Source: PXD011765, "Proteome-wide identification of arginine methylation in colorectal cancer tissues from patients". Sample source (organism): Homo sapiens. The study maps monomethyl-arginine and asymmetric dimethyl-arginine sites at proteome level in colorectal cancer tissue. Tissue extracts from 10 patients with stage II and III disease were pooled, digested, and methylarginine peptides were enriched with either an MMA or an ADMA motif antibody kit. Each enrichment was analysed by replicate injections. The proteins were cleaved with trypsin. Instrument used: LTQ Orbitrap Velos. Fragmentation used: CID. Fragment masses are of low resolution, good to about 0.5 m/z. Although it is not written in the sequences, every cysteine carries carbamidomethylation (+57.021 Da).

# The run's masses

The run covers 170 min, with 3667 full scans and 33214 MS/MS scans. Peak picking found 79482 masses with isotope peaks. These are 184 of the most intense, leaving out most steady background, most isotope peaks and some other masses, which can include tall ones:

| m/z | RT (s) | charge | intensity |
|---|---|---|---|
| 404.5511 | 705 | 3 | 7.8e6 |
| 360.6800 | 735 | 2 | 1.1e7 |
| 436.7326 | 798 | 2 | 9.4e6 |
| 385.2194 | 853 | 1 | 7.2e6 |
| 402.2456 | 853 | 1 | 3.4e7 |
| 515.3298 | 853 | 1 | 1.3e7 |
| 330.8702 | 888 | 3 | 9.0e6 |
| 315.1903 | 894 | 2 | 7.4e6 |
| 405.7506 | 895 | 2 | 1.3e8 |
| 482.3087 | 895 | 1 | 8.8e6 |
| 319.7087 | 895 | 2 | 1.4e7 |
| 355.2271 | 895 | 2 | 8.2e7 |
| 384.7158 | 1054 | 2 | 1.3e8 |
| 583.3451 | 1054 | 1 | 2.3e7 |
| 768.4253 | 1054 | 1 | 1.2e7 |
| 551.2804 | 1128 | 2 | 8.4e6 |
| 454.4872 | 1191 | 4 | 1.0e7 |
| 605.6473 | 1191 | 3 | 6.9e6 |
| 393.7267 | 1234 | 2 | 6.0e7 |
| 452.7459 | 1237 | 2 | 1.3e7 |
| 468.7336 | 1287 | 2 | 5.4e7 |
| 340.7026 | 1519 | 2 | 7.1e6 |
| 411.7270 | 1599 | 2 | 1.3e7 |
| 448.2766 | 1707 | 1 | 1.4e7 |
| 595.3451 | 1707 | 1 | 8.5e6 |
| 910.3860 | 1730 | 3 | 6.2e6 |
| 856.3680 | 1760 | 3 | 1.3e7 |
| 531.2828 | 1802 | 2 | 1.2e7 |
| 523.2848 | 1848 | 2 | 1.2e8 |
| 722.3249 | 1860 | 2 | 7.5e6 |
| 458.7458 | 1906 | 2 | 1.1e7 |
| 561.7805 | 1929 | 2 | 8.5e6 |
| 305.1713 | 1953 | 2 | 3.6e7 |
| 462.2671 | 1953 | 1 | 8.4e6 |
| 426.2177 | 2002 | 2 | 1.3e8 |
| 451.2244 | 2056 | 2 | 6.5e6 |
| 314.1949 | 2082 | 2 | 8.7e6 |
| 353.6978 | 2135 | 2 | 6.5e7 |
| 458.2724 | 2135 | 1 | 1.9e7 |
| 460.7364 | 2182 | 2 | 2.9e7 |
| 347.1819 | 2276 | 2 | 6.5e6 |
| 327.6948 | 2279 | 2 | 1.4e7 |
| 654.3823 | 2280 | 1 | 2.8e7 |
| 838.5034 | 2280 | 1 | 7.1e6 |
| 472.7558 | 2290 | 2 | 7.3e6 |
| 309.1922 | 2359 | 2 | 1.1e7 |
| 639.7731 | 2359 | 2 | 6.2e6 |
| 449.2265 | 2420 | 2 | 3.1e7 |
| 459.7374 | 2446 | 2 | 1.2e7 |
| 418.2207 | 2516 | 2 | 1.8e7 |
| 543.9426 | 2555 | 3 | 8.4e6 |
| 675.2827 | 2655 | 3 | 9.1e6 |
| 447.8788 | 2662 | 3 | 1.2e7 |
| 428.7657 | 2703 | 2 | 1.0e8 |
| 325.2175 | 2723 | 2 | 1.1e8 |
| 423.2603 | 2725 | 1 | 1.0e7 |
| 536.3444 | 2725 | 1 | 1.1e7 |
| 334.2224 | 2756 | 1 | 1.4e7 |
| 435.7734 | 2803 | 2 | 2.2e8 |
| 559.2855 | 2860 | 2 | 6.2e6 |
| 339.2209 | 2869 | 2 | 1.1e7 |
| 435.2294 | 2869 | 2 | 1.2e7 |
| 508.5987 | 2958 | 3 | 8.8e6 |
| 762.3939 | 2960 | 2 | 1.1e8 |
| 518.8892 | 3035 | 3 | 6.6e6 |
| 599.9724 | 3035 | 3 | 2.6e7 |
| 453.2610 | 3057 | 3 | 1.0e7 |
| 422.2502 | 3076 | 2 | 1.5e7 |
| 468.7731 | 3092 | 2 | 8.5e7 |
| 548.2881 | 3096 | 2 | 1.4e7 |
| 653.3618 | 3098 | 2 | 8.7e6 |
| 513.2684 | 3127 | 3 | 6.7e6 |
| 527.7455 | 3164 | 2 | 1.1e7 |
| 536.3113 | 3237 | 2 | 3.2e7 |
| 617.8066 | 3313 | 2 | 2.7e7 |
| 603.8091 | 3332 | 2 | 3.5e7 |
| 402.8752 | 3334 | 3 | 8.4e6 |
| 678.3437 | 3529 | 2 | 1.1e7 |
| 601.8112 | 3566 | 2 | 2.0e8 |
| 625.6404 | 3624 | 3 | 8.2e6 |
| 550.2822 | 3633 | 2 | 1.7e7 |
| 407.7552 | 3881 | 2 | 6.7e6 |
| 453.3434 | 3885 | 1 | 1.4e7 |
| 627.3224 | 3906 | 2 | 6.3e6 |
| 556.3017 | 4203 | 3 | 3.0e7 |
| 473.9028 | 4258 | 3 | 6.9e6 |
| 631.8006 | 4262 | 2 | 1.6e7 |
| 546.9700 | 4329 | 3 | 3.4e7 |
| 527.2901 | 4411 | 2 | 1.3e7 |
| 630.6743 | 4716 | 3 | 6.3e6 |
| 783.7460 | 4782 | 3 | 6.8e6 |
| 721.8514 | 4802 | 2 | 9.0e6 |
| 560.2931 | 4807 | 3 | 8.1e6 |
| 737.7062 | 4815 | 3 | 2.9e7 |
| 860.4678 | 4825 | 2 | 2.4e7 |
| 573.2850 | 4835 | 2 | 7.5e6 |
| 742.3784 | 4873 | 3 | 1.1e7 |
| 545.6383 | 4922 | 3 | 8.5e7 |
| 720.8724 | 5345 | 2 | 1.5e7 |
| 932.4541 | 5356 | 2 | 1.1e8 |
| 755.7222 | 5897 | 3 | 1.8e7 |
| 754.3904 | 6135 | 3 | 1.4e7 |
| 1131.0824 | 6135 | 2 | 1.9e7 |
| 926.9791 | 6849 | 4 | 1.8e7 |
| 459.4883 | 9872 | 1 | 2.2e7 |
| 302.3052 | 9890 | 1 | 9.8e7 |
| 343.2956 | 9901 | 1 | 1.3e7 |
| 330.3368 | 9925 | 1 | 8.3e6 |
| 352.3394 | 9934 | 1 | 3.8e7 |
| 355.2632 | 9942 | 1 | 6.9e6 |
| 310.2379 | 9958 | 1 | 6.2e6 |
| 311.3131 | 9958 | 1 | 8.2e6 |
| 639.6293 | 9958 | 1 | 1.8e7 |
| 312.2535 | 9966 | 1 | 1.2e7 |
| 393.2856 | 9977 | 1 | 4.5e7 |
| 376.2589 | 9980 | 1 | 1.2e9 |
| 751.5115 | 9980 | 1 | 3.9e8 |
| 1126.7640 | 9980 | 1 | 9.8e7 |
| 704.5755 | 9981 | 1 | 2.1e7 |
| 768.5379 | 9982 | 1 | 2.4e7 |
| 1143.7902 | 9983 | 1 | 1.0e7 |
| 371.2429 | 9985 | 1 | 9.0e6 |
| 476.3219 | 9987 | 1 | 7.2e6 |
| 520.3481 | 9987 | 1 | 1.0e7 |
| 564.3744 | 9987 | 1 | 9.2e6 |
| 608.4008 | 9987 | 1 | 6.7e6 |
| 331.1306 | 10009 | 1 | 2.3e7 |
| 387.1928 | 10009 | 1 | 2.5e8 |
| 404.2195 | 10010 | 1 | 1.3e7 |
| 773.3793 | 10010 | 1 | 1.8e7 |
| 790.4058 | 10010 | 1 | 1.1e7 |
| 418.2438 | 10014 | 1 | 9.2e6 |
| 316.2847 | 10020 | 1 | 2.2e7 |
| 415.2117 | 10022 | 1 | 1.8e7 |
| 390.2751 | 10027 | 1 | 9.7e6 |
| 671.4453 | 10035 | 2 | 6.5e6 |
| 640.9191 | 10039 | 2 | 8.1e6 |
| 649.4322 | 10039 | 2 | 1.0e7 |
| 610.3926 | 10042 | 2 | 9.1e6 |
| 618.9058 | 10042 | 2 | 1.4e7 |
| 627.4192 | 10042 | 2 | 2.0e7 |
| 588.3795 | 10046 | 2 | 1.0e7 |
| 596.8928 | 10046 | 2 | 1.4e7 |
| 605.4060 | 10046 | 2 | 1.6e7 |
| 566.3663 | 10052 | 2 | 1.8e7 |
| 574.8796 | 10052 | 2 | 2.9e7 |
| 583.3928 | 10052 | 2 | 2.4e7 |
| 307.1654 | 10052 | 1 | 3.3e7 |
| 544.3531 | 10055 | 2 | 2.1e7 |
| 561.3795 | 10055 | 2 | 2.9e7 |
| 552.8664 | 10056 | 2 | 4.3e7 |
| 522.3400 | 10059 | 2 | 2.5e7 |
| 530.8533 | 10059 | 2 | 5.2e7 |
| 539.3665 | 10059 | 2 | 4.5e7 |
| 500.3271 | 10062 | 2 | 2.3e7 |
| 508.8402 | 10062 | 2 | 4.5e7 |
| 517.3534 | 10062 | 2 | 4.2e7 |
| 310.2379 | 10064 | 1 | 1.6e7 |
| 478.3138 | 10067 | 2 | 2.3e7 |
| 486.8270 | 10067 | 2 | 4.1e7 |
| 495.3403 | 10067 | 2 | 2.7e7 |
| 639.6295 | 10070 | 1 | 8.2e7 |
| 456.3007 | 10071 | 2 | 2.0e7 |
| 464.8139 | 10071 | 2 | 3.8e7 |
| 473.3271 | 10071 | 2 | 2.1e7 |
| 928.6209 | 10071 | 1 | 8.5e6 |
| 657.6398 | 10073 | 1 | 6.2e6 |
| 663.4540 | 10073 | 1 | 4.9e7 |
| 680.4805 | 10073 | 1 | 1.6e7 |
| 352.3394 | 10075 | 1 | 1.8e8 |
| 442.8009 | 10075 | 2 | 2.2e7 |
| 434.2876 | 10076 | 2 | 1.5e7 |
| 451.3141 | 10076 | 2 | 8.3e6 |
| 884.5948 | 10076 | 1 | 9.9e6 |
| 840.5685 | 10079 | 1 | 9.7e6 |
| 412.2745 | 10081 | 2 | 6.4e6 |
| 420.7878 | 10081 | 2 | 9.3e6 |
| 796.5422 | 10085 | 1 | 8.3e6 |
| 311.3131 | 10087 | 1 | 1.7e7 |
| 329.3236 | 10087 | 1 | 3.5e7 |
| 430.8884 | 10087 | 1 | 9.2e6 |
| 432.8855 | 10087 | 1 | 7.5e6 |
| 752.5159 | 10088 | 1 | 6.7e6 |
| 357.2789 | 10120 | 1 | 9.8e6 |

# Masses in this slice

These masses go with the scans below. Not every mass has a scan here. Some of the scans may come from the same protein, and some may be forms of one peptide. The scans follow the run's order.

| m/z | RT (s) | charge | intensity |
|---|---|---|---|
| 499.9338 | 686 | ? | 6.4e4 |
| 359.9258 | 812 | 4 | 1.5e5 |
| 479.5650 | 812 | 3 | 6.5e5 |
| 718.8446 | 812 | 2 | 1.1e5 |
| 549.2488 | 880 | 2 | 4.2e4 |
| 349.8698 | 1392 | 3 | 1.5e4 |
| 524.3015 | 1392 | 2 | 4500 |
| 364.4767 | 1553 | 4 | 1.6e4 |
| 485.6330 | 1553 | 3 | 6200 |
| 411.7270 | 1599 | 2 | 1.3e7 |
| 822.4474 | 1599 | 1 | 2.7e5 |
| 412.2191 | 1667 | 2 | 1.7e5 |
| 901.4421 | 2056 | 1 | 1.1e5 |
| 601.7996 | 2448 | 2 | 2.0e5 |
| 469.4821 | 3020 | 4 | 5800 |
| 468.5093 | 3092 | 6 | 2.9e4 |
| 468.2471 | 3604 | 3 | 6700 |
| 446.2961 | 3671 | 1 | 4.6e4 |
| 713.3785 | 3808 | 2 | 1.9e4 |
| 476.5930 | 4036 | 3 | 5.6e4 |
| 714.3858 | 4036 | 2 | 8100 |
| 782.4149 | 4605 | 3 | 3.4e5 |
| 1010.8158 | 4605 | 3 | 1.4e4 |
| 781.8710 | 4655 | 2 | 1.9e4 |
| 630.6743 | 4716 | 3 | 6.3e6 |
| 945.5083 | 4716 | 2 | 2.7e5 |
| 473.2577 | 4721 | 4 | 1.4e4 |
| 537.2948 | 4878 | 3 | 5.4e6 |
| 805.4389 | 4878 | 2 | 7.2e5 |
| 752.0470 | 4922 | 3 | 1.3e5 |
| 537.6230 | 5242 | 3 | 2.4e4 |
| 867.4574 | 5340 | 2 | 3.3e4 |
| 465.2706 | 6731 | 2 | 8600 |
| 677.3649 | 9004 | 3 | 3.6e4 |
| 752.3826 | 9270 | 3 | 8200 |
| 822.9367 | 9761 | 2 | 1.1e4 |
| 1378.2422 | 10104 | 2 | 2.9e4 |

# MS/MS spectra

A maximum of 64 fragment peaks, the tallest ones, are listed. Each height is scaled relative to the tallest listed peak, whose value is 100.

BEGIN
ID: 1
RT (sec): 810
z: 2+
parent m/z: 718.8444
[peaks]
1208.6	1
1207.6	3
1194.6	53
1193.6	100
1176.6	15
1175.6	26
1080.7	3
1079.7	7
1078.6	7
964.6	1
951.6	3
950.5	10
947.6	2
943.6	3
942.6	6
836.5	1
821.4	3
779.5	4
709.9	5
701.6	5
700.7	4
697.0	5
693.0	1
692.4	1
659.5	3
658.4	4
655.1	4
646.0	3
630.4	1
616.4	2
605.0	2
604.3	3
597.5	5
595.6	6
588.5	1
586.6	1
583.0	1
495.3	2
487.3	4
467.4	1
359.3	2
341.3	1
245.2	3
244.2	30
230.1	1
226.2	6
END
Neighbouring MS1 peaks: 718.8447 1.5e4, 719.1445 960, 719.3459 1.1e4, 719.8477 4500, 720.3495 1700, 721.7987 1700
Assigned peaks:
226.2,y2-H2O
244.2,y2
359.3,y3
487.3,y4
495.3,b4
597.5,b9 2+
604.3,y9 2+
658.4,b5
709.9,precursor-H2O 2+
779.5,y6
821.4,b6
942.6,y7
943.6,y7 iso1
950.5,b7
951.6,b7 iso1
1078.6,b8
1079.7,y8
1080.7,y8 iso1
1175.6,b9-H2O
1193.6,b9
1194.6,b9 iso1
1207.6,y9
1208.6,y9 iso1
Best candidate: TQQHYYEKDPK
Match confidence: 0.99
Also possible: none close
Protein: Glycogen phosphorylase, muscle form (PYGM, P00489, Oryctolagus cuniculus), a common contaminant

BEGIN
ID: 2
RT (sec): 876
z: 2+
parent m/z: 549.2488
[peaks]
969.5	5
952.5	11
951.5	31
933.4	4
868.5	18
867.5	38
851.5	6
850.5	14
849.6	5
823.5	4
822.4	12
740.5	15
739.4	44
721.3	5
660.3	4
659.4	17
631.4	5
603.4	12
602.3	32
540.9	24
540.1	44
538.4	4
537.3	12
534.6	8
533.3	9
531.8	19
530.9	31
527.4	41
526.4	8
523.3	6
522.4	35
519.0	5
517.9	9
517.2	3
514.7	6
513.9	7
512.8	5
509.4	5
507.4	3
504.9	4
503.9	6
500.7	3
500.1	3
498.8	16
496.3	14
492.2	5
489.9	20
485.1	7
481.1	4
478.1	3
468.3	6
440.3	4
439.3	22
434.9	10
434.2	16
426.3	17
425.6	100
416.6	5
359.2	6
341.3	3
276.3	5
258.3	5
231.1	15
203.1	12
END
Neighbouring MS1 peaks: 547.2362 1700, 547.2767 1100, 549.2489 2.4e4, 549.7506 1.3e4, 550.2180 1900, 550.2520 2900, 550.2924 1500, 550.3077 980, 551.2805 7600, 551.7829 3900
Assigned peaks:
203.1,a2
231.1,b2
258.3,y2-H2O
276.3,y2
341.3,b3-H2O
359.2,b3
434.2,y6 2+
439.3,y3
440.3,y3 iso1
468.3,a4
489.9,y7-H2O 2+
496.3,b4
498.8,y7 2+
540.1,precursor-H2O 2+
602.3,y4
603.4,y4 iso1
631.4,a5
659.4,b5
660.3,b5 iso1
721.3,y5-H2O
739.4,y5
740.5,y5 iso1
822.4,b6
823.5,b6 iso1
850.5,y6-NH3
851.5,y6-NH3 iso1
867.5,y6
868.5,y6 iso1
933.4,b7-H2O
951.5,b7
952.5,b7 iso1
Best candidate: TQ[+0.9840]QHYYEK
Match confidence: 0.98
Also possible: none close
Protein: Glycogen phosphorylase, muscle form (PYGM, P00489, Oryctolagus cuniculus), a common contaminant

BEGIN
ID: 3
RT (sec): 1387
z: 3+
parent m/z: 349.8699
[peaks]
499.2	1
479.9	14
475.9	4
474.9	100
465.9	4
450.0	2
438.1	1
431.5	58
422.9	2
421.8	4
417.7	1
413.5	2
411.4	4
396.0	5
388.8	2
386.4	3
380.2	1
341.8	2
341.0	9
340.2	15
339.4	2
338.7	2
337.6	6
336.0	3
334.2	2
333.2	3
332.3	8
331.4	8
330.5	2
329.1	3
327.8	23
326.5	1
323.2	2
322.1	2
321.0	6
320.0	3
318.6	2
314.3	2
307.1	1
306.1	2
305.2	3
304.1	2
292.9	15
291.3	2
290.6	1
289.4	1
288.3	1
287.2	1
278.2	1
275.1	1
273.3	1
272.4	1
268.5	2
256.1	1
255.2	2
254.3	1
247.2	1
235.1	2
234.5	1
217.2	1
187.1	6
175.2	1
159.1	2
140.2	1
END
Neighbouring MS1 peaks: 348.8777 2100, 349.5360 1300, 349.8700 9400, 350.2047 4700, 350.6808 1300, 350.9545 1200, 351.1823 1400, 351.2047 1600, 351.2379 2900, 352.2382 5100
Assigned peaks:
159.1,a2
187.1,b2
339.4,y5 2+
386.4,y3
431.5,y7 2+
474.9,y8 2+
Best candidate: VSALYKNPR
Match confidence: 0.98
Also possible: none close
Protein: Glycogen phosphorylase, muscle form (PYGM, P00489, Oryctolagus cuniculus), a common contaminant

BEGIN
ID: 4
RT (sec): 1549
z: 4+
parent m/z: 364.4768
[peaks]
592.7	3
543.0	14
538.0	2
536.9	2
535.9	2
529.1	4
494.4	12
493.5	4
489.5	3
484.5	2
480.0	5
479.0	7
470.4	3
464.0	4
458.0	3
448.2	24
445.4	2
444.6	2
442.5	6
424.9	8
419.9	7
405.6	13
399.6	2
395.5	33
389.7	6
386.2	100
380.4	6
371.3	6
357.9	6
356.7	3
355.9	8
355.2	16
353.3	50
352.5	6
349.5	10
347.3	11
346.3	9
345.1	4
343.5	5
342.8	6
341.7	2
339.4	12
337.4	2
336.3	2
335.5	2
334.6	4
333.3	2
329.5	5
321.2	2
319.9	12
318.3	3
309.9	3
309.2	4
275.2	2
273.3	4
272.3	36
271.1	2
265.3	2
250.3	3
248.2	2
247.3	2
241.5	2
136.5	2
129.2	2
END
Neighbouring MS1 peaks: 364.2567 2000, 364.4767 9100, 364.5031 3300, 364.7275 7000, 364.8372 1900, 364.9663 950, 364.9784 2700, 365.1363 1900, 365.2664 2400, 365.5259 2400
Assigned peaks:
272.3,y2
319.9,y8 3+
353.3,y3-H2O or b3-NH3
355.9,b6 2+
371.3,y3
395.5,b10 3+
405.6,y10 3+
448.2,y11 3+
543.0,b9 2+
Best candidate: IKKEPNKFVVPR
Match confidence: 0.98
Also possible: none close
Protein: Glycogen phosphorylase, muscle form (PYGM, P00489, Oryctolagus cuniculus), a common contaminant

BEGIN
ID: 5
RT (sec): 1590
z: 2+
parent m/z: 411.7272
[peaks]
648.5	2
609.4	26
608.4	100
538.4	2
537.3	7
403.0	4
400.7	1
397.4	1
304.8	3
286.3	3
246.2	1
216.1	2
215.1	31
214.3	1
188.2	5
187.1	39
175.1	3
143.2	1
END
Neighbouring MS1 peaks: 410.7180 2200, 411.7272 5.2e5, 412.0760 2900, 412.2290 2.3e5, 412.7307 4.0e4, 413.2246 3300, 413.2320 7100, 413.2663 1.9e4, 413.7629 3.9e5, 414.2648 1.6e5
Assigned peaks:
175.1,y1
187.1,a2
215.1,b2
246.2,y2
286.3,b3
304.8,y5 2+
403.0,precursor-H2O 2+
537.3,y4
538.4,y4 iso1
608.4,y5
609.4,y5 iso1
Best candidate: TIAQYAR
Match confidence: 0.95
Also possible: none close
Protein: Glycogen phosphorylase, muscle form (PYGM, P00489, Oryctolagus cuniculus), a common contaminant

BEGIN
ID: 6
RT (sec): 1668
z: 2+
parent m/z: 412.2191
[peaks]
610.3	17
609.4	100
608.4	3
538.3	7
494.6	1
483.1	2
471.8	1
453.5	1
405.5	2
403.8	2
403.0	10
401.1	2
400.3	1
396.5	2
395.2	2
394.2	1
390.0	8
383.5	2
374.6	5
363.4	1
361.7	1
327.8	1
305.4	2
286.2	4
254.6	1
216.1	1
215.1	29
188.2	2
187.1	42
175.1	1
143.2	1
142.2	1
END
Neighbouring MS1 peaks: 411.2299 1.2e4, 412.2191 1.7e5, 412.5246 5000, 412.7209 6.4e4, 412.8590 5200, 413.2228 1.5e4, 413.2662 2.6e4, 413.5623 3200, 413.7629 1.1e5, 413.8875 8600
Assigned peaks:
187.1,a2
215.1,b2
286.2,b3
403.0,precursor-H2O 2+
538.3,y4
609.4,y5
610.3,y5 iso1
Best candidate: TIAQ[+0.9840]YAR
Match confidence: 0.90
Also possible: none close
Protein: Glycogen phosphorylase, muscle form (PYGM, P00489, Oryctolagus cuniculus), a common contaminant

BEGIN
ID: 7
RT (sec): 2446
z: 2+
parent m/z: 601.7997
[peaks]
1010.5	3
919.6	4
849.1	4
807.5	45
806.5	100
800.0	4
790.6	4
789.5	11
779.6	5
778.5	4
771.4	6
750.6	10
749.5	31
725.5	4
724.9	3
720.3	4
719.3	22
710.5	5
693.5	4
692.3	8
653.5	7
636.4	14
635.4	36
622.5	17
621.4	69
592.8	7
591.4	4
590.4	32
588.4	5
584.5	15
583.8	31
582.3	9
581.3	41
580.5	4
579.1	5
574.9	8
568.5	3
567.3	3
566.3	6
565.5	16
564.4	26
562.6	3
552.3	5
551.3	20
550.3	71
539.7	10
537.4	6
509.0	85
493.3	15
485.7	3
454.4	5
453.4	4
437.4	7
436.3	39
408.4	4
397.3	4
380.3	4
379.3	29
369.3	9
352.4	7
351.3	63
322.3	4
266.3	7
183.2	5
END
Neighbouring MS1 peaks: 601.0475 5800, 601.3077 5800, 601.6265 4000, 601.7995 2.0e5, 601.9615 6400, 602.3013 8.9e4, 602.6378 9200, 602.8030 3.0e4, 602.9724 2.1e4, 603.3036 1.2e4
Assigned peaks:
266.3,b3-H2O
322.3,y2
369.3,a4
379.3,y3 or b4-H2O
397.3,b4
436.3,y4
437.4,y4 iso1
454.4,b5
493.3,y5
509.0,y11 2+
537.4,y12 2+
550.3,y6
551.3,y6 iso1
564.4,b6-H2O
621.4,y7
622.5,y7 iso1
635.4,b7-H2O
653.5,b7
710.5,b8
749.5,y8
750.6,y8 iso1
789.5,y9-NH3
790.6,y9-NH3 iso1
806.5,y9
807.5,y9 iso1
919.6,y10
1010.5,b12-H2O
Best candidate: EGPIGQAGGGGFR
Match confidence: 0.99
Also possible: none close
Protein: Pre-mRNA cleavage complex 2 protein Pcf11 (PCF11, O94913)

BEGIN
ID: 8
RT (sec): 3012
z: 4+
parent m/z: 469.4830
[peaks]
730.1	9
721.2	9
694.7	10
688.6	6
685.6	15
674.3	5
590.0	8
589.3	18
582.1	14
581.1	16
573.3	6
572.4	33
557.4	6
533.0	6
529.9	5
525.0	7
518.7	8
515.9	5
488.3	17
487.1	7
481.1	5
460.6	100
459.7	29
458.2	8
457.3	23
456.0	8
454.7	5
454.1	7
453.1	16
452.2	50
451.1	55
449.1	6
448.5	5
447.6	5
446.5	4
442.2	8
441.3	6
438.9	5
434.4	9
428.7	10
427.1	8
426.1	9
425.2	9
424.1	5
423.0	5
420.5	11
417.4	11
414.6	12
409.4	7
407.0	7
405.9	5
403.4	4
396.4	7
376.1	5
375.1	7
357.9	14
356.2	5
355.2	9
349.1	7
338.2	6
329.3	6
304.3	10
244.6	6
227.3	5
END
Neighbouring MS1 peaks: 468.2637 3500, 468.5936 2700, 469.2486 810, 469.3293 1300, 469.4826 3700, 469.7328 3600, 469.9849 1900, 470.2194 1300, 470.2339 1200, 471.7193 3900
Assigned peaks:
304.3,y2
357.9,y6 2+
414.6,y7 2+
417.4,y3
460.6,y12 3+
488.3,y4
572.4,b10-H2O 2+
685.6,b12-H2O 2+
694.7,b12 2+
721.2,b13-H2O 2+
730.1,b13 2+
Best candidate: TCAYTNHTVLPEALER
Match confidence: 0.85
Also possible: none close
Protein: Glycogen phosphorylase, muscle form (PYGM, P00489, Oryctolagus cuniculus) (or a close relative), a common contaminant

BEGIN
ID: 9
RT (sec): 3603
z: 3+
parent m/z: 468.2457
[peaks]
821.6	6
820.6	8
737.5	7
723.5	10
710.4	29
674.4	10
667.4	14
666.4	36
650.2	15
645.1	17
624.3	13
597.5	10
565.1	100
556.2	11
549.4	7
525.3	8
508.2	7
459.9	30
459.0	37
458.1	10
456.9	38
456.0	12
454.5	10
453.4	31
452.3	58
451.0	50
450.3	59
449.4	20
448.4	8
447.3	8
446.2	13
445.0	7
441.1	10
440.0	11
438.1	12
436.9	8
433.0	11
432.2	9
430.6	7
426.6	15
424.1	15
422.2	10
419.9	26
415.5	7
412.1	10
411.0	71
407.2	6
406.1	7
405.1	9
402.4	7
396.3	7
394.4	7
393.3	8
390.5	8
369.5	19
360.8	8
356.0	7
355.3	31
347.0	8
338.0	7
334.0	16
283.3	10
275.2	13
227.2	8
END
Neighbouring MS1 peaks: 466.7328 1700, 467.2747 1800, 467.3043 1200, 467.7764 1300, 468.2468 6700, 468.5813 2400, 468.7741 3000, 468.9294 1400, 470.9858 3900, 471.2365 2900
Assigned peaks:
275.2,b2
283.3,y4 2+
334.0,y5 2+
369.5,b6 2+
390.5,y6 2+
411.0,b7-H2O 2+
419.9,b7 2+
440.0,y7 2+
452.3,y3
525.3,b4
565.1,y9 2+
624.3,b5
645.1,y10 2+
666.4,y5
667.4,y5 iso1
737.5,b6
Best candidate: NCLHVITLYNR
Match confidence: 0.99
Also possible: none close
Protein: Glycogen phosphorylase, muscle form (PYGM, P00489, Oryctolagus cuniculus), a common contaminant

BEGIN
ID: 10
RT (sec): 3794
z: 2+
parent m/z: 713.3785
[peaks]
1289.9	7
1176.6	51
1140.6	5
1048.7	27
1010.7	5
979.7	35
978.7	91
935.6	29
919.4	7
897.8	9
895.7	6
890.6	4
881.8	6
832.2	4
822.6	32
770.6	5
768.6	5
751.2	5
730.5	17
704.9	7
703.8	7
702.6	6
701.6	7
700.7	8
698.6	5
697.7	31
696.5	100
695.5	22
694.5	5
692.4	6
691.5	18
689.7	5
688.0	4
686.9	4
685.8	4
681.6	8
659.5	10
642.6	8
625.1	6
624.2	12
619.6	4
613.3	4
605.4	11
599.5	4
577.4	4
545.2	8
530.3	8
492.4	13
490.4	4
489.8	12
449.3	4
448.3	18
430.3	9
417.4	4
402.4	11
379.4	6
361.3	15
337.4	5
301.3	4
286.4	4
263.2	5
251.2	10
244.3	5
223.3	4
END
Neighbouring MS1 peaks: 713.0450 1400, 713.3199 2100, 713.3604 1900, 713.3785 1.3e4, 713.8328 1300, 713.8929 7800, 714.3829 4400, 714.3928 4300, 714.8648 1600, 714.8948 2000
Assigned peaks:
263.2,b2
286.4,y2
430.3,b4-H2O
448.3,b4
449.3,b4 iso1
489.8,y9 2+
545.2,b5
599.5,y5
696.5,y6
697.7,y6 iso1
730.5,b7
881.8,y8
978.7,y9
979.7,y9 iso1
1010.7,b10-NH3
1140.6,b11
Best candidate: FDGQPGQPSLLPR[+14.0157]
Match confidence: 0.99
Also possible: none close
Protein: Pre-mRNA cleavage complex 2 protein Pcf11 (PCF11, O94913)

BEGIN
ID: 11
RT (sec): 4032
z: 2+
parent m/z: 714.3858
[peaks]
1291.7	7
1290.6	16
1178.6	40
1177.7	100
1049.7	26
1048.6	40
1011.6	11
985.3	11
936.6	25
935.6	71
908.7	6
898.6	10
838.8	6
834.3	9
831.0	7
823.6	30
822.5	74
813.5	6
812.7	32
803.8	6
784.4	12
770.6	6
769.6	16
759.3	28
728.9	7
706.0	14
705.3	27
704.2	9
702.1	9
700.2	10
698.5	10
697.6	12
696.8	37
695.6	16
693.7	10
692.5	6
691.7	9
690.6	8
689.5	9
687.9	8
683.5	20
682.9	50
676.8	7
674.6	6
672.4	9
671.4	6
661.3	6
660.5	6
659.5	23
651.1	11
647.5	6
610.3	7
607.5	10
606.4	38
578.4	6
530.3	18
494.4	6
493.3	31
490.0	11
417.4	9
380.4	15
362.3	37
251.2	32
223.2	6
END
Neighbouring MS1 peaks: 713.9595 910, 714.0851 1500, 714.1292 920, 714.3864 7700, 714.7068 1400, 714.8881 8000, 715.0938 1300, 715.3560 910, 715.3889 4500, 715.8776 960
Assigned peaks:
223.2,a2
251.2,b2
362.3,b3-H2O
380.4,b3
417.4,y3
493.3,b4
494.4,b4 iso1
530.3,y4
578.4,a5
606.4,b5
607.5,b5 iso1
659.5,y5
660.5,y5 iso1
705.3,precursor-H2O 2+
769.6,b6
770.6,b6 iso1
822.5,y6
823.6,y6 iso1
898.6,b7
935.6,y7
936.6,y7 iso1
1011.6,b8
1048.6,y8
1049.7,y8 iso1
1177.7,y9
1178.6,y9 iso1
Best candidate: HLQ[+0.9840]IIYEINQR
Match confidence: 0.99
Also possible: none close
Protein: Glycogen phosphorylase, muscle form (PYGM, P00489, Oryctolagus cuniculus), a common contaminant

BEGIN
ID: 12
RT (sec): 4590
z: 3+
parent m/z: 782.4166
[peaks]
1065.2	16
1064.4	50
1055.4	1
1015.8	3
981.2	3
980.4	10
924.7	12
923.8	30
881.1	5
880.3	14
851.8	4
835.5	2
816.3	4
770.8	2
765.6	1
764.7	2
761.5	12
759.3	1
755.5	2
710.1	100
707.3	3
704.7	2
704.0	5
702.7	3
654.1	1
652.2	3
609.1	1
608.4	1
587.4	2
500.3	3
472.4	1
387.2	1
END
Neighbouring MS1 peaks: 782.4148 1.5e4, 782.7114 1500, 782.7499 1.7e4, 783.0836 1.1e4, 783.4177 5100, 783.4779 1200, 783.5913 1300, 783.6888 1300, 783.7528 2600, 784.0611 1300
Assigned peaks:
500.3,b5
652.2,y11 2+
702.7,y12 2+
710.1,y20 3+
816.3,y14 2+
851.8,y15 2+
880.3,y16 2+
923.8,y17 2+
980.4,y18 2+
1015.8,y19 2+
1064.4,y20 2+
Best candidate: M[+15.9949]APALSGANLTSPR[+28.0313]VPLSAYER
Match confidence: 0.85
Also possible: none close
Protein: Serine/arginine repetitive matrix protein 2 (SRRM2, Q9UQ35)

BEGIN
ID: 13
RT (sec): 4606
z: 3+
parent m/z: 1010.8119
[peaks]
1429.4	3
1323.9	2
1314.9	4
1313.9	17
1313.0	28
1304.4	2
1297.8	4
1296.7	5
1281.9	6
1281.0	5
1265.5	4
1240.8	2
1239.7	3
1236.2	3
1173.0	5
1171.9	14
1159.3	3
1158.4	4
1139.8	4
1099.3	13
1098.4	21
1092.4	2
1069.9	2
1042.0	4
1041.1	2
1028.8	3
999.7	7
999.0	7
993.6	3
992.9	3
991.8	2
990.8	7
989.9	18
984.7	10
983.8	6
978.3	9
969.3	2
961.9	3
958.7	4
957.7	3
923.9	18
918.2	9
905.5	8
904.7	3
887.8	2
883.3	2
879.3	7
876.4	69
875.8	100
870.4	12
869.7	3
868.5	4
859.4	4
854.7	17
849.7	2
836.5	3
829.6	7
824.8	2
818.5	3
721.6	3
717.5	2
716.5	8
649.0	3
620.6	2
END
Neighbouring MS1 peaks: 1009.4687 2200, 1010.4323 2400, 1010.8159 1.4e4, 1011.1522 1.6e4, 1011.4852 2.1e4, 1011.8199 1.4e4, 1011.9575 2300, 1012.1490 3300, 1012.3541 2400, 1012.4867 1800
Assigned peaks:
716.5,y7
717.5,y7 iso1
836.5,b8
870.4,y16-NH3 2+ or y16-H2O 2+
875.8,y26 3+
876.4,b9-NH3
923.9,y28 3+
1041.1,y20 2+
1098.4,y22 2+
1171.9,y23 2+
1239.7,y12
1240.8,y12 iso1
1296.7,y13
1297.8,y13 iso1
1313.0,y26 2+
Best candidate: FDGSPGQM[+15.9949]GGGGPLR[+28.0313]FEGPQGQLGGGCPLR
Match confidence: 0.35
Also possible: none close
Protein: Pre-mRNA cleavage complex 2 protein Pcf11 (PCF11, O94913), if the peptide is right

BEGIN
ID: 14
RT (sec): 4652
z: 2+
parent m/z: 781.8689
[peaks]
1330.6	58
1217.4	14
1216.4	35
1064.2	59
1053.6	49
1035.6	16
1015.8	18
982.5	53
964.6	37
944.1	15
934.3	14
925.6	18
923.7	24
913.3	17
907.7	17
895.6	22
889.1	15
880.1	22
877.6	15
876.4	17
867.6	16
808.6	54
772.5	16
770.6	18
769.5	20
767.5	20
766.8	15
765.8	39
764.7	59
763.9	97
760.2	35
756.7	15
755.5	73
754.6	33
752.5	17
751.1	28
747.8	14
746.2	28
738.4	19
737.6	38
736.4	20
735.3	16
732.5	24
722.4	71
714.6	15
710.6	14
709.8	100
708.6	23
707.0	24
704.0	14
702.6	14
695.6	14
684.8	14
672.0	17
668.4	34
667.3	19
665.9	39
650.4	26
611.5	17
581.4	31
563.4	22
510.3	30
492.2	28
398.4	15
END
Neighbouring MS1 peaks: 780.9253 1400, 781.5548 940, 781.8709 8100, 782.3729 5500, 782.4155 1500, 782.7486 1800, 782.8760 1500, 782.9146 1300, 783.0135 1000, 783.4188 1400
Assigned peaks:
492.2,b5-H2O
510.3,b5 or y5
563.4,b6-H2O or y6-H2O
581.4,y6
667.3,a8
668.4,y7
755.5,y8
756.7,y8 iso1
895.6,b10
925.6,y10
982.5,y11
1035.6,b12-H2O or y12-H2O
1053.6,y12
1330.6,b15
Best candidate: TTSGYAGGLSSAYGGLT
Match confidence: 0.99
Also possible: none close
Protein: Keratin, type II cytoskeletal 8 (KRT8, P05787) (or a close relative)

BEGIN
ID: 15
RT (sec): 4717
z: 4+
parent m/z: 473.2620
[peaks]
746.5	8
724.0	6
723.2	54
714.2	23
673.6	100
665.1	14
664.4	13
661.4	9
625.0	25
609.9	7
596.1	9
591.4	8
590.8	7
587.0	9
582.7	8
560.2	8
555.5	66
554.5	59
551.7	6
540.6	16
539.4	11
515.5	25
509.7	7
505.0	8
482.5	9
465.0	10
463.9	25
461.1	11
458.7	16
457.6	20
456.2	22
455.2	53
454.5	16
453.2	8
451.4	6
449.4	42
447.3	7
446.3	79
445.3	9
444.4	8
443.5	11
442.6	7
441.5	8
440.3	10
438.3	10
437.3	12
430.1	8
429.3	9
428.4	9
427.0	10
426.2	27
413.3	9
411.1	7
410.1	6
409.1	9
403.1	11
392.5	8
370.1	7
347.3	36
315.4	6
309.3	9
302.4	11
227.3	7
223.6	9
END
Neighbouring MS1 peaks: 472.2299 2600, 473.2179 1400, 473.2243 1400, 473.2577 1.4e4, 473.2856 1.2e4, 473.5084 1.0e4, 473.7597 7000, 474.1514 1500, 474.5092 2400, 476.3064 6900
Assigned peaks:
227.3,b2
347.3,y3
446.3,y4
447.3,y4 iso1
505.0,y9 2+
554.5,y10 2+
555.5,y16 3+
625.0,b12 2+
661.4,y12 2+
673.6,b13 2+
723.2,b14 2+
746.5,y14 2+
Best candidate: LITAIGDVVNHDPVVGDR
Match confidence: 0.85
Also possible: none close
Protein: Glycogen phosphorylase, muscle form (PYGM, P00489, Oryctolagus cuniculus), a common contaminant

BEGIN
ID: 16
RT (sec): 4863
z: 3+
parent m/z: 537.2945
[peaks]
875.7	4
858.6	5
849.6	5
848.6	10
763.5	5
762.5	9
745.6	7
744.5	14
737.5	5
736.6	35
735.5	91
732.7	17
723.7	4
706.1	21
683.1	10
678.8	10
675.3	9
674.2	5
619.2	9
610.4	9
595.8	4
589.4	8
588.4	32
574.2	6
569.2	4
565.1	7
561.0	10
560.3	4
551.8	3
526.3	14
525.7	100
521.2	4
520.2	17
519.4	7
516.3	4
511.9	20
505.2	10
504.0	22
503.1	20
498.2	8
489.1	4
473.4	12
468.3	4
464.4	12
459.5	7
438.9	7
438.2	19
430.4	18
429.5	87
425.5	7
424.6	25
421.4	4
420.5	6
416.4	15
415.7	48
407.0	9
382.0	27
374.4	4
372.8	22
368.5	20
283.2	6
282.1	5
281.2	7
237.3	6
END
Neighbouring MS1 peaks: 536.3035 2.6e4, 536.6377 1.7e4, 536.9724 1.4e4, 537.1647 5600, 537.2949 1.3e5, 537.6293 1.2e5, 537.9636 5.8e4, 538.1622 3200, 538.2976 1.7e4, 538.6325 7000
Assigned peaks:
368.5,y6 2+
372.8,b7-H2O 2+
374.4,y3
382.0,b7 2+
429.5,b8-H2O 2+
438.2,b8 2+
464.4,b4
468.3,y8 2+
473.4,y4
511.9,b9 2+
525.7,y9 2+
588.4,y5
589.4,y5 iso1
619.2,b11 2+
675.3,b6
683.1,b12 2+
732.7,b13 2+
735.5,y6
736.6,y6 iso1
762.5,b7
763.5,b7 iso1
848.6,y7
849.6,y7 iso1
875.7,b8
Best candidate: VHINPNSLFDVQVK
Match confidence: 0.99
Also possible: none close
Protein: Glycogen phosphorylase, muscle form (PYGM, P00489, Oryctolagus cuniculus), a common contaminant

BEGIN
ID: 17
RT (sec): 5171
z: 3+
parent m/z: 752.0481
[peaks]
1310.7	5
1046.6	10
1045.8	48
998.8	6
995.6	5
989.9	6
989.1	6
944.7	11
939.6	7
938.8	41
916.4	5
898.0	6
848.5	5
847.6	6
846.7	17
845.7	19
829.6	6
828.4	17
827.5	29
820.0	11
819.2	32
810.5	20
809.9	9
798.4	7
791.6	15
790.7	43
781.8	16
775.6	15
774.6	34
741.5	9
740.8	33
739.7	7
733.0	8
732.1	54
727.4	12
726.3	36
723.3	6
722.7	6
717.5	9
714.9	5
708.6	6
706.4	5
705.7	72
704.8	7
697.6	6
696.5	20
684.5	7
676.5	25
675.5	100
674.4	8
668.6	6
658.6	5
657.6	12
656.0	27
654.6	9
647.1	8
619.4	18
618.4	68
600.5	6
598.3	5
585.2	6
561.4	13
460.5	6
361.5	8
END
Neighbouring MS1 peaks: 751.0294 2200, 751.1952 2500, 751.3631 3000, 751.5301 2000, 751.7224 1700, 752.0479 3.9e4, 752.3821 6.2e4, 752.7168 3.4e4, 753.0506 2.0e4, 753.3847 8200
Assigned peaks:
561.4,b5
600.5,b6-H2O
618.4,b6
619.4,b6 iso1
675.5,b13 2+
696.5,y12 2+
705.7,y6
732.1,b14 2+
774.6,y7-H2O
775.6,y7-H2O iso1
819.2,y15 2+
845.7,b9-H2O
1045.8,b20-H2O 2+
Best candidate: EMTAKGSTGMEILLSTLENTK
Match confidence: 0.75
Also possible: none close
Protein: Cytosolic carboxypeptidase 1 (AGTPBP1, Q9UPW5), if the peptide is right

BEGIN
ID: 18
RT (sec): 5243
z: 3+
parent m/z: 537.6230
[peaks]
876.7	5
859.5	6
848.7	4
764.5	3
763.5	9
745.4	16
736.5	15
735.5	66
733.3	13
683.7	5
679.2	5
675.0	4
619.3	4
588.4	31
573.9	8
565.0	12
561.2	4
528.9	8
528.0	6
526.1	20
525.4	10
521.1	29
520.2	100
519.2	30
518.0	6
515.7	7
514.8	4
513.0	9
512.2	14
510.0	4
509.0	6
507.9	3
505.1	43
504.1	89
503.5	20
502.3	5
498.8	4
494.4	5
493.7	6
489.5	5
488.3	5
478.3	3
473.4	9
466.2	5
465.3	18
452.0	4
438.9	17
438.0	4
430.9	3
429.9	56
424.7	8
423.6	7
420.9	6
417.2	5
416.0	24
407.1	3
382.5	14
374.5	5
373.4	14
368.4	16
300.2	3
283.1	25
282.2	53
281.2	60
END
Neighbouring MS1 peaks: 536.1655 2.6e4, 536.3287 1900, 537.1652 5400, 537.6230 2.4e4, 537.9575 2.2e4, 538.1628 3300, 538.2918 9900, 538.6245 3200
Relative to scan 16, the neutral mass is about 0.99 Da heavier. Recurring here: scan 16's b9 2+, y4, y5, y6, y6 2+, y7 and y9 2+.
Assigned peaks:
368.4,y6 2+
373.4,b7-H2O 2+
382.5,b7 2+
416.0,y7-H2O 2+
429.9,b8-H2O 2+
438.9,b8 2+
465.3,b4
466.2,b4 iso1
473.4,y4
503.5,b9-H2O 2+
512.2,b9 2+
525.4,y9 2+
565.0,y10-H2O 2+
573.9,y10 2+
588.4,y5
683.7,b12 2+
733.3,b13 2+
735.5,y6
736.5,y6 iso1
745.4,b7-H2O
763.5,b7
764.5,b7 iso1
848.7,y7
Best candidate: VHIN[+0.9840]PNSLFDVQVK
Match confidence: 0.90
Also possible: none close
Protein: Glycogen phosphorylase, muscle form (PYGM, P00489, Oryctolagus cuniculus), a common contaminant

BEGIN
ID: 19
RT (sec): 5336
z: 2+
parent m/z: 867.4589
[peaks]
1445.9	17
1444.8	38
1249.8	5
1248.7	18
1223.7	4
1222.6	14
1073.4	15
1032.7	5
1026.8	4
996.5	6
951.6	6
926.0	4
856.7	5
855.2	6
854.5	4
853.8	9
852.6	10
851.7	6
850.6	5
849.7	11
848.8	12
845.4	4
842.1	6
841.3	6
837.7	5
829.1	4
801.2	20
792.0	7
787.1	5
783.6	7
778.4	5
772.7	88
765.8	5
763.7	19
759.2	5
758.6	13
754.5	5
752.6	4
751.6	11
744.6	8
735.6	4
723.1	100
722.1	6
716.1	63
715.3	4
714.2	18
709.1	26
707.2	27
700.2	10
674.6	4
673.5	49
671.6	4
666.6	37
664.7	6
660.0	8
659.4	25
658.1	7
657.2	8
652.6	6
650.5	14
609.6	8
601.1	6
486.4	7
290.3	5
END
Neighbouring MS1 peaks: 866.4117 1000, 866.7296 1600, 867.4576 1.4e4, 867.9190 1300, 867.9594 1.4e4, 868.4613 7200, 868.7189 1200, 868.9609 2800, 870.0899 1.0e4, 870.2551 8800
Relative to scan 15, the neutral mass is about 156.12 Da lighter. Shared peaks include scan 15's b13 2+ and b14 2+. Moved by the same mass: scan 15's y4 to 290.3 (y3 here).
Assigned peaks:
290.3,y3
486.4,y5
659.4,y13-H2O 2+
666.6,b7-H2O
673.5,b13 2+
723.1,b14 2+
754.5,y15 2+
772.7,b15 2+
783.6,b8
801.2,b16 2+
852.6,y8
951.6,y9
996.5,b10
1032.7,y10-H2O
1222.6,y12
1223.7,y12 iso1
1248.7,b12
1249.8,b12 iso1
1444.8,b14
1445.9,b14 iso1
Best candidate: LITAIGDVVNHDPVVGD
Match confidence: 0.99
Also possible: none close
Protein: Glycogen phosphorylase, muscle form (PYGM, P00489, Oryctolagus cuniculus), a common contaminant

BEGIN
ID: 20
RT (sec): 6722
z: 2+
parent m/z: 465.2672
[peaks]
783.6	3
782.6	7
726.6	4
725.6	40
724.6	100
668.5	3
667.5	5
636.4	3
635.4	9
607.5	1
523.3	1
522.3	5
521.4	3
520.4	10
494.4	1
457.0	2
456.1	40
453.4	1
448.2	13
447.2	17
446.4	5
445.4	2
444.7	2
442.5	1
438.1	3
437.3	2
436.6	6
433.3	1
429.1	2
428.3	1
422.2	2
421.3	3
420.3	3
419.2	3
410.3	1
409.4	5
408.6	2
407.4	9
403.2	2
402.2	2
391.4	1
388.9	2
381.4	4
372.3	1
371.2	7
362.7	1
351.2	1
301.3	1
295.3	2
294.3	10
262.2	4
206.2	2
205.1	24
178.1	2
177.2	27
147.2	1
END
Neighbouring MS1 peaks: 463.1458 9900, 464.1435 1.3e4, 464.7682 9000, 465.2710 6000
Assigned peaks:
177.2,a2
205.1,b2
262.2,b3
294.3,y2
407.4,y3
409.4,b4
410.3,b4 iso1
436.6,y7 2+
456.1,precursor-H2O 2+
520.4,y4
521.4,y4 iso1
522.3,b5
523.3,b5 iso1
635.4,b6
636.4,b6 iso1
667.5,y5
668.5,y5 iso1
724.6,y6
725.6,y6 iso1
782.6,b7
783.6,b7 iso1
Best candidate: GFGFILFK picked at isotope +1
Match confidence: 0.85
Also possible: none close
Protein: Isoform 2 of Heterogeneous nuclear ribonucleoprotein A/B (HNRNPAB, Q99729-2) (or a close relative)

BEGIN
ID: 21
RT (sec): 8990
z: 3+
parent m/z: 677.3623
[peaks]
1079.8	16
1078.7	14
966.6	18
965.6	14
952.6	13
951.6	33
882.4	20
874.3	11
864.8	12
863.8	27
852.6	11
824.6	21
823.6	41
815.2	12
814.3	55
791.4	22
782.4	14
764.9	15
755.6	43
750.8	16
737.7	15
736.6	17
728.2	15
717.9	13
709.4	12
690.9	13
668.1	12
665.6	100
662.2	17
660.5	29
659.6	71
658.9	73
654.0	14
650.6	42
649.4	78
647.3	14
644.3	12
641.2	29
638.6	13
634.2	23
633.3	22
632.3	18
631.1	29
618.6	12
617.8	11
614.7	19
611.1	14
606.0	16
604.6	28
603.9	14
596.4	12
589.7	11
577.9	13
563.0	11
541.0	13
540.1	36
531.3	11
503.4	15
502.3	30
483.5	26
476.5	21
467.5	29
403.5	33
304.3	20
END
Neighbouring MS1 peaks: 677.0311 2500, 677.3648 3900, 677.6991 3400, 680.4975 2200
Assigned peaks:
304.3,y2
403.5,y3
483.5,b8 2+
502.3,y4
540.1,b9 2+
596.4,b5
604.6,b10 2+
649.4,y5
650.6,y5 iso1
654.0,y11 2+
717.9,y12 2+
736.6,y6
764.9,b13 2+
814.3,b14 2+
823.6,y7
824.6,y7 iso1
852.6,b7
965.6,b8
1078.7,b9
Best candidate: TFSLFQQLIQ[+0.9840]SSFVVER
Match confidence: 0.60
Also possible: TFSLFQQLIQSSFVVER picked at isotope +1 - 0.25; TFSLFQQ[+0.9840]LIQSSFVVER - 0.05
Protein: Signal transducer and activator of transcription 1-alpha/beta (STAT1, P42224)

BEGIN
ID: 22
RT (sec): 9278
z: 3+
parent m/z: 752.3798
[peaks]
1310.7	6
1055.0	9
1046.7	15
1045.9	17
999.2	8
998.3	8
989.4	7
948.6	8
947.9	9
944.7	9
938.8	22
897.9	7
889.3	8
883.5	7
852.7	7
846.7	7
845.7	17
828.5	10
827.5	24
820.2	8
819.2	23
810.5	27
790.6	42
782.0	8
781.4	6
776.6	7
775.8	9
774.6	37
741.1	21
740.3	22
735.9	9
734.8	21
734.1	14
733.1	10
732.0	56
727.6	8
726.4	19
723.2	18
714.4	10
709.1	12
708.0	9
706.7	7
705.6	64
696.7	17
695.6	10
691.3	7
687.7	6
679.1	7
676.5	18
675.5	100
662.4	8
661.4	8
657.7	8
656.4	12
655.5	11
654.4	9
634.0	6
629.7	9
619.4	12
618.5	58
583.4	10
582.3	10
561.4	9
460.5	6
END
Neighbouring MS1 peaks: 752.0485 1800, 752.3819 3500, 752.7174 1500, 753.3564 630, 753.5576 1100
Assigned peaks:
561.4,b5
618.5,b6 or b12 2+
675.5,b13 2+
732.0,b14 2+
947.9,y18 2+
998.3,y19 2+
Best candidate: EMTAKGSTGMEILLSTLEN[+0.9840]TK
Match confidence: 0.50
Also possible: EMTAKGSTGMEILLSTLENTK picked at isotope +1 - 0.10
The 1 Da shift has two readings: isotope or deamidation.
Protein: Cytosolic carboxypeptidase 1 (AGTPBP1, Q9UPW5), if the peptide is right

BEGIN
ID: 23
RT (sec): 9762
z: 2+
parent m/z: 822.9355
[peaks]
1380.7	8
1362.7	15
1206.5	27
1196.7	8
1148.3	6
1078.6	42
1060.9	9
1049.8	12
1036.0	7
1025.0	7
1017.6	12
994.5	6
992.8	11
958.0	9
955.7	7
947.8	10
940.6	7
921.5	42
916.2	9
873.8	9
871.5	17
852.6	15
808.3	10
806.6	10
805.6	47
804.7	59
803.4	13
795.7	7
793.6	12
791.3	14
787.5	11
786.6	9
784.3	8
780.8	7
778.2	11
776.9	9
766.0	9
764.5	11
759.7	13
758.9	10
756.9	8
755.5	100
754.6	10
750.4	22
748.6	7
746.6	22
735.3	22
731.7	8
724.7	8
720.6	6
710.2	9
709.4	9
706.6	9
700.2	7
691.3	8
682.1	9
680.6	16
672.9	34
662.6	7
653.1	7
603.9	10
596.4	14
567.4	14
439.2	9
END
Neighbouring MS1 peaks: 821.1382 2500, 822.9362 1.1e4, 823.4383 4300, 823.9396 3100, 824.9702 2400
Assigned peaks:
439.2,y4
567.4,y5
596.4,b5
680.6,y6
706.6,b6-H2O
724.7,b6
793.6,y7
852.6,b7
921.5,y8
1049.8,y9
1078.6,b9
1196.7,y10
1362.7,b12-H2O
1380.7,b12
Best candidate: TFSLFQQLIQSSFV
Match confidence: 0.99
Also possible: none close
Protein: Signal transducer and activator of transcription 1-alpha/beta (STAT1, P42224)

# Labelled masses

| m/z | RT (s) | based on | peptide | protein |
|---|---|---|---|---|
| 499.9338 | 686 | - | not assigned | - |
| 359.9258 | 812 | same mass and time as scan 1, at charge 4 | TQQHYYEKDPK | PYGM of Oryctolagus cuniculus, a contaminant |
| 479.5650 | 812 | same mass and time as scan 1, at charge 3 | TQQHYYEKDPK | PYGM of Oryctolagus cuniculus, a contaminant |
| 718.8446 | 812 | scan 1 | TQQHYYEKDPK | PYGM of Oryctolagus cuniculus, a contaminant |
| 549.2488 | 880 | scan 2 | TQ[+0.9840]QHYYEK | PYGM of Oryctolagus cuniculus, a contaminant |
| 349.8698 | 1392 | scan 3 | VSALYKNPR | PYGM of Oryctolagus cuniculus, a contaminant |
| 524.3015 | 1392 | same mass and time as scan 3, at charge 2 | VSALYKNPR | PYGM of Oryctolagus cuniculus, a contaminant |
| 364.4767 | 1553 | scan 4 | IKKEPNKFVVPR | PYGM of Oryctolagus cuniculus, a contaminant |
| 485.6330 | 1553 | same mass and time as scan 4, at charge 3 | IKKEPNKFVVPR | PYGM of Oryctolagus cuniculus, a contaminant |
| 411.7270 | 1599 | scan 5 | TIAQYAR | PYGM of Oryctolagus cuniculus, a contaminant |
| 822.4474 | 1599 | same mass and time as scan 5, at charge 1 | TIAQYAR | PYGM of Oryctolagus cuniculus, a contaminant |
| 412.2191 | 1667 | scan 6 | TIAQ[+0.9840]YAR | PYGM of Oryctolagus cuniculus, a contaminant |
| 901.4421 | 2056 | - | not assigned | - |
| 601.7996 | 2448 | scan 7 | EGPIGQAGGGGFR | PCF11 |
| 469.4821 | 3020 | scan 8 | TCAYTNHTVLPEALER | PYGM of Oryctolagus cuniculus (or a close relative), a contaminant |
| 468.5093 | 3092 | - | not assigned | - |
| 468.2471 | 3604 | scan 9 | NCLHVITLYNR | PYGM of Oryctolagus cuniculus, a contaminant |
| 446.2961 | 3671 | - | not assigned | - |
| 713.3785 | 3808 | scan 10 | FDGQPGQPSLLPR[+14.0157] | PCF11 |
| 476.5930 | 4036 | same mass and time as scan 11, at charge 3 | HLQ[+0.9840]IIYEINQR | PYGM of Oryctolagus cuniculus, a contaminant |
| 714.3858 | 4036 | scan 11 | HLQ[+0.9840]IIYEINQR | PYGM of Oryctolagus cuniculus, a contaminant |
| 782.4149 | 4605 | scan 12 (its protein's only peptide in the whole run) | M[+15.9949]APALSGANLTSPR[+28.0313]VPLSAYER | SRRM2 (rests on one peptide) |
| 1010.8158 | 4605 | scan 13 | FDGSPGQM[+15.9949]GGGGPLR[+28.0313]FEGPQGQLGGGCPLR (only a guess) | PCF11, if the peptide is right |
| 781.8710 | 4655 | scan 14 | TTSGYAGGLSSAYGGLT | KRT8 (or a close relative) |
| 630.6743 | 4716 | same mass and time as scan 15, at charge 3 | LITAIGDVVNHDPVVGDR | PYGM of Oryctolagus cuniculus, a contaminant |
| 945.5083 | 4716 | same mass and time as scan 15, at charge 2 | LITAIGDVVNHDPVVGDR | PYGM of Oryctolagus cuniculus, a contaminant |
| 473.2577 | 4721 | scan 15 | LITAIGDVVNHDPVVGDR | PYGM of Oryctolagus cuniculus, a contaminant |
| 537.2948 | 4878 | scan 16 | VHINPNSLFDVQVK | PYGM of Oryctolagus cuniculus, a contaminant |
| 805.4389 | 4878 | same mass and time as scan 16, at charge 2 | VHINPNSLFDVQVK | PYGM of Oryctolagus cuniculus, a contaminant |
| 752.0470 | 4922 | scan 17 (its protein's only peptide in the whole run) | EMTAKGSTGMEILLSTLENTK (uncertain) | AGTPBP1, if the peptide is right (rests on one peptide) |
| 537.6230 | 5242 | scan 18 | VHIN[+0.9840]PNSLFDVQVK | PYGM of Oryctolagus cuniculus, a contaminant |
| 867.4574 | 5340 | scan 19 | LITAIGDVVNHDPVVGD | PYGM of Oryctolagus cuniculus, a contaminant |
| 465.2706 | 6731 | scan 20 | GFGFILFK picked at isotope +1 | HNRNPAB (or a close relative) |
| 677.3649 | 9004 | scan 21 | TFSLFQQLIQ[+0.9840]SSFVVER (modification uncertain) | STAT1 |
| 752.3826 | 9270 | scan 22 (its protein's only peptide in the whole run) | EMTAKGSTGMEILLSTLEN[+0.9840]TK (uncertain) | AGTPBP1, if the peptide is right (rests on one peptide) |
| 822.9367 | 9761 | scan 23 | TFSLFQQLIQSSFV | STAT1 |
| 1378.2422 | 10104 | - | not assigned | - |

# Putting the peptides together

- Scans 1, 2, 3, 4, 5, 6, 8, 9, 11, 15, 16, 18 and 19: 11 peptides of Glycogen phosphorylase, muscle form (PYGM, P00489, Oryctolagus cuniculus), a common contaminant. These scans cover residues 71-81, 372-387, 400-410, 556-569, 580-602, 623-640, 788-796 and 817-823 of its 843 residues. 1 of the peptides could also come from a close relative.
- Scans 7 and 10: 2 peptides of Pre-mRNA cleavage complex 2 protein Pcf11 (PCF11, O94913). These scans cover residues 835-847 and 1039-1051 of its 1555 residues. Scan 13 may belong here too.
- Scans 21 and 23: 2 peptides of Signal transducer and activator of transcription 1-alpha/beta (STAT1, P42224). These scans cover residues 305-321 of its 750 residues.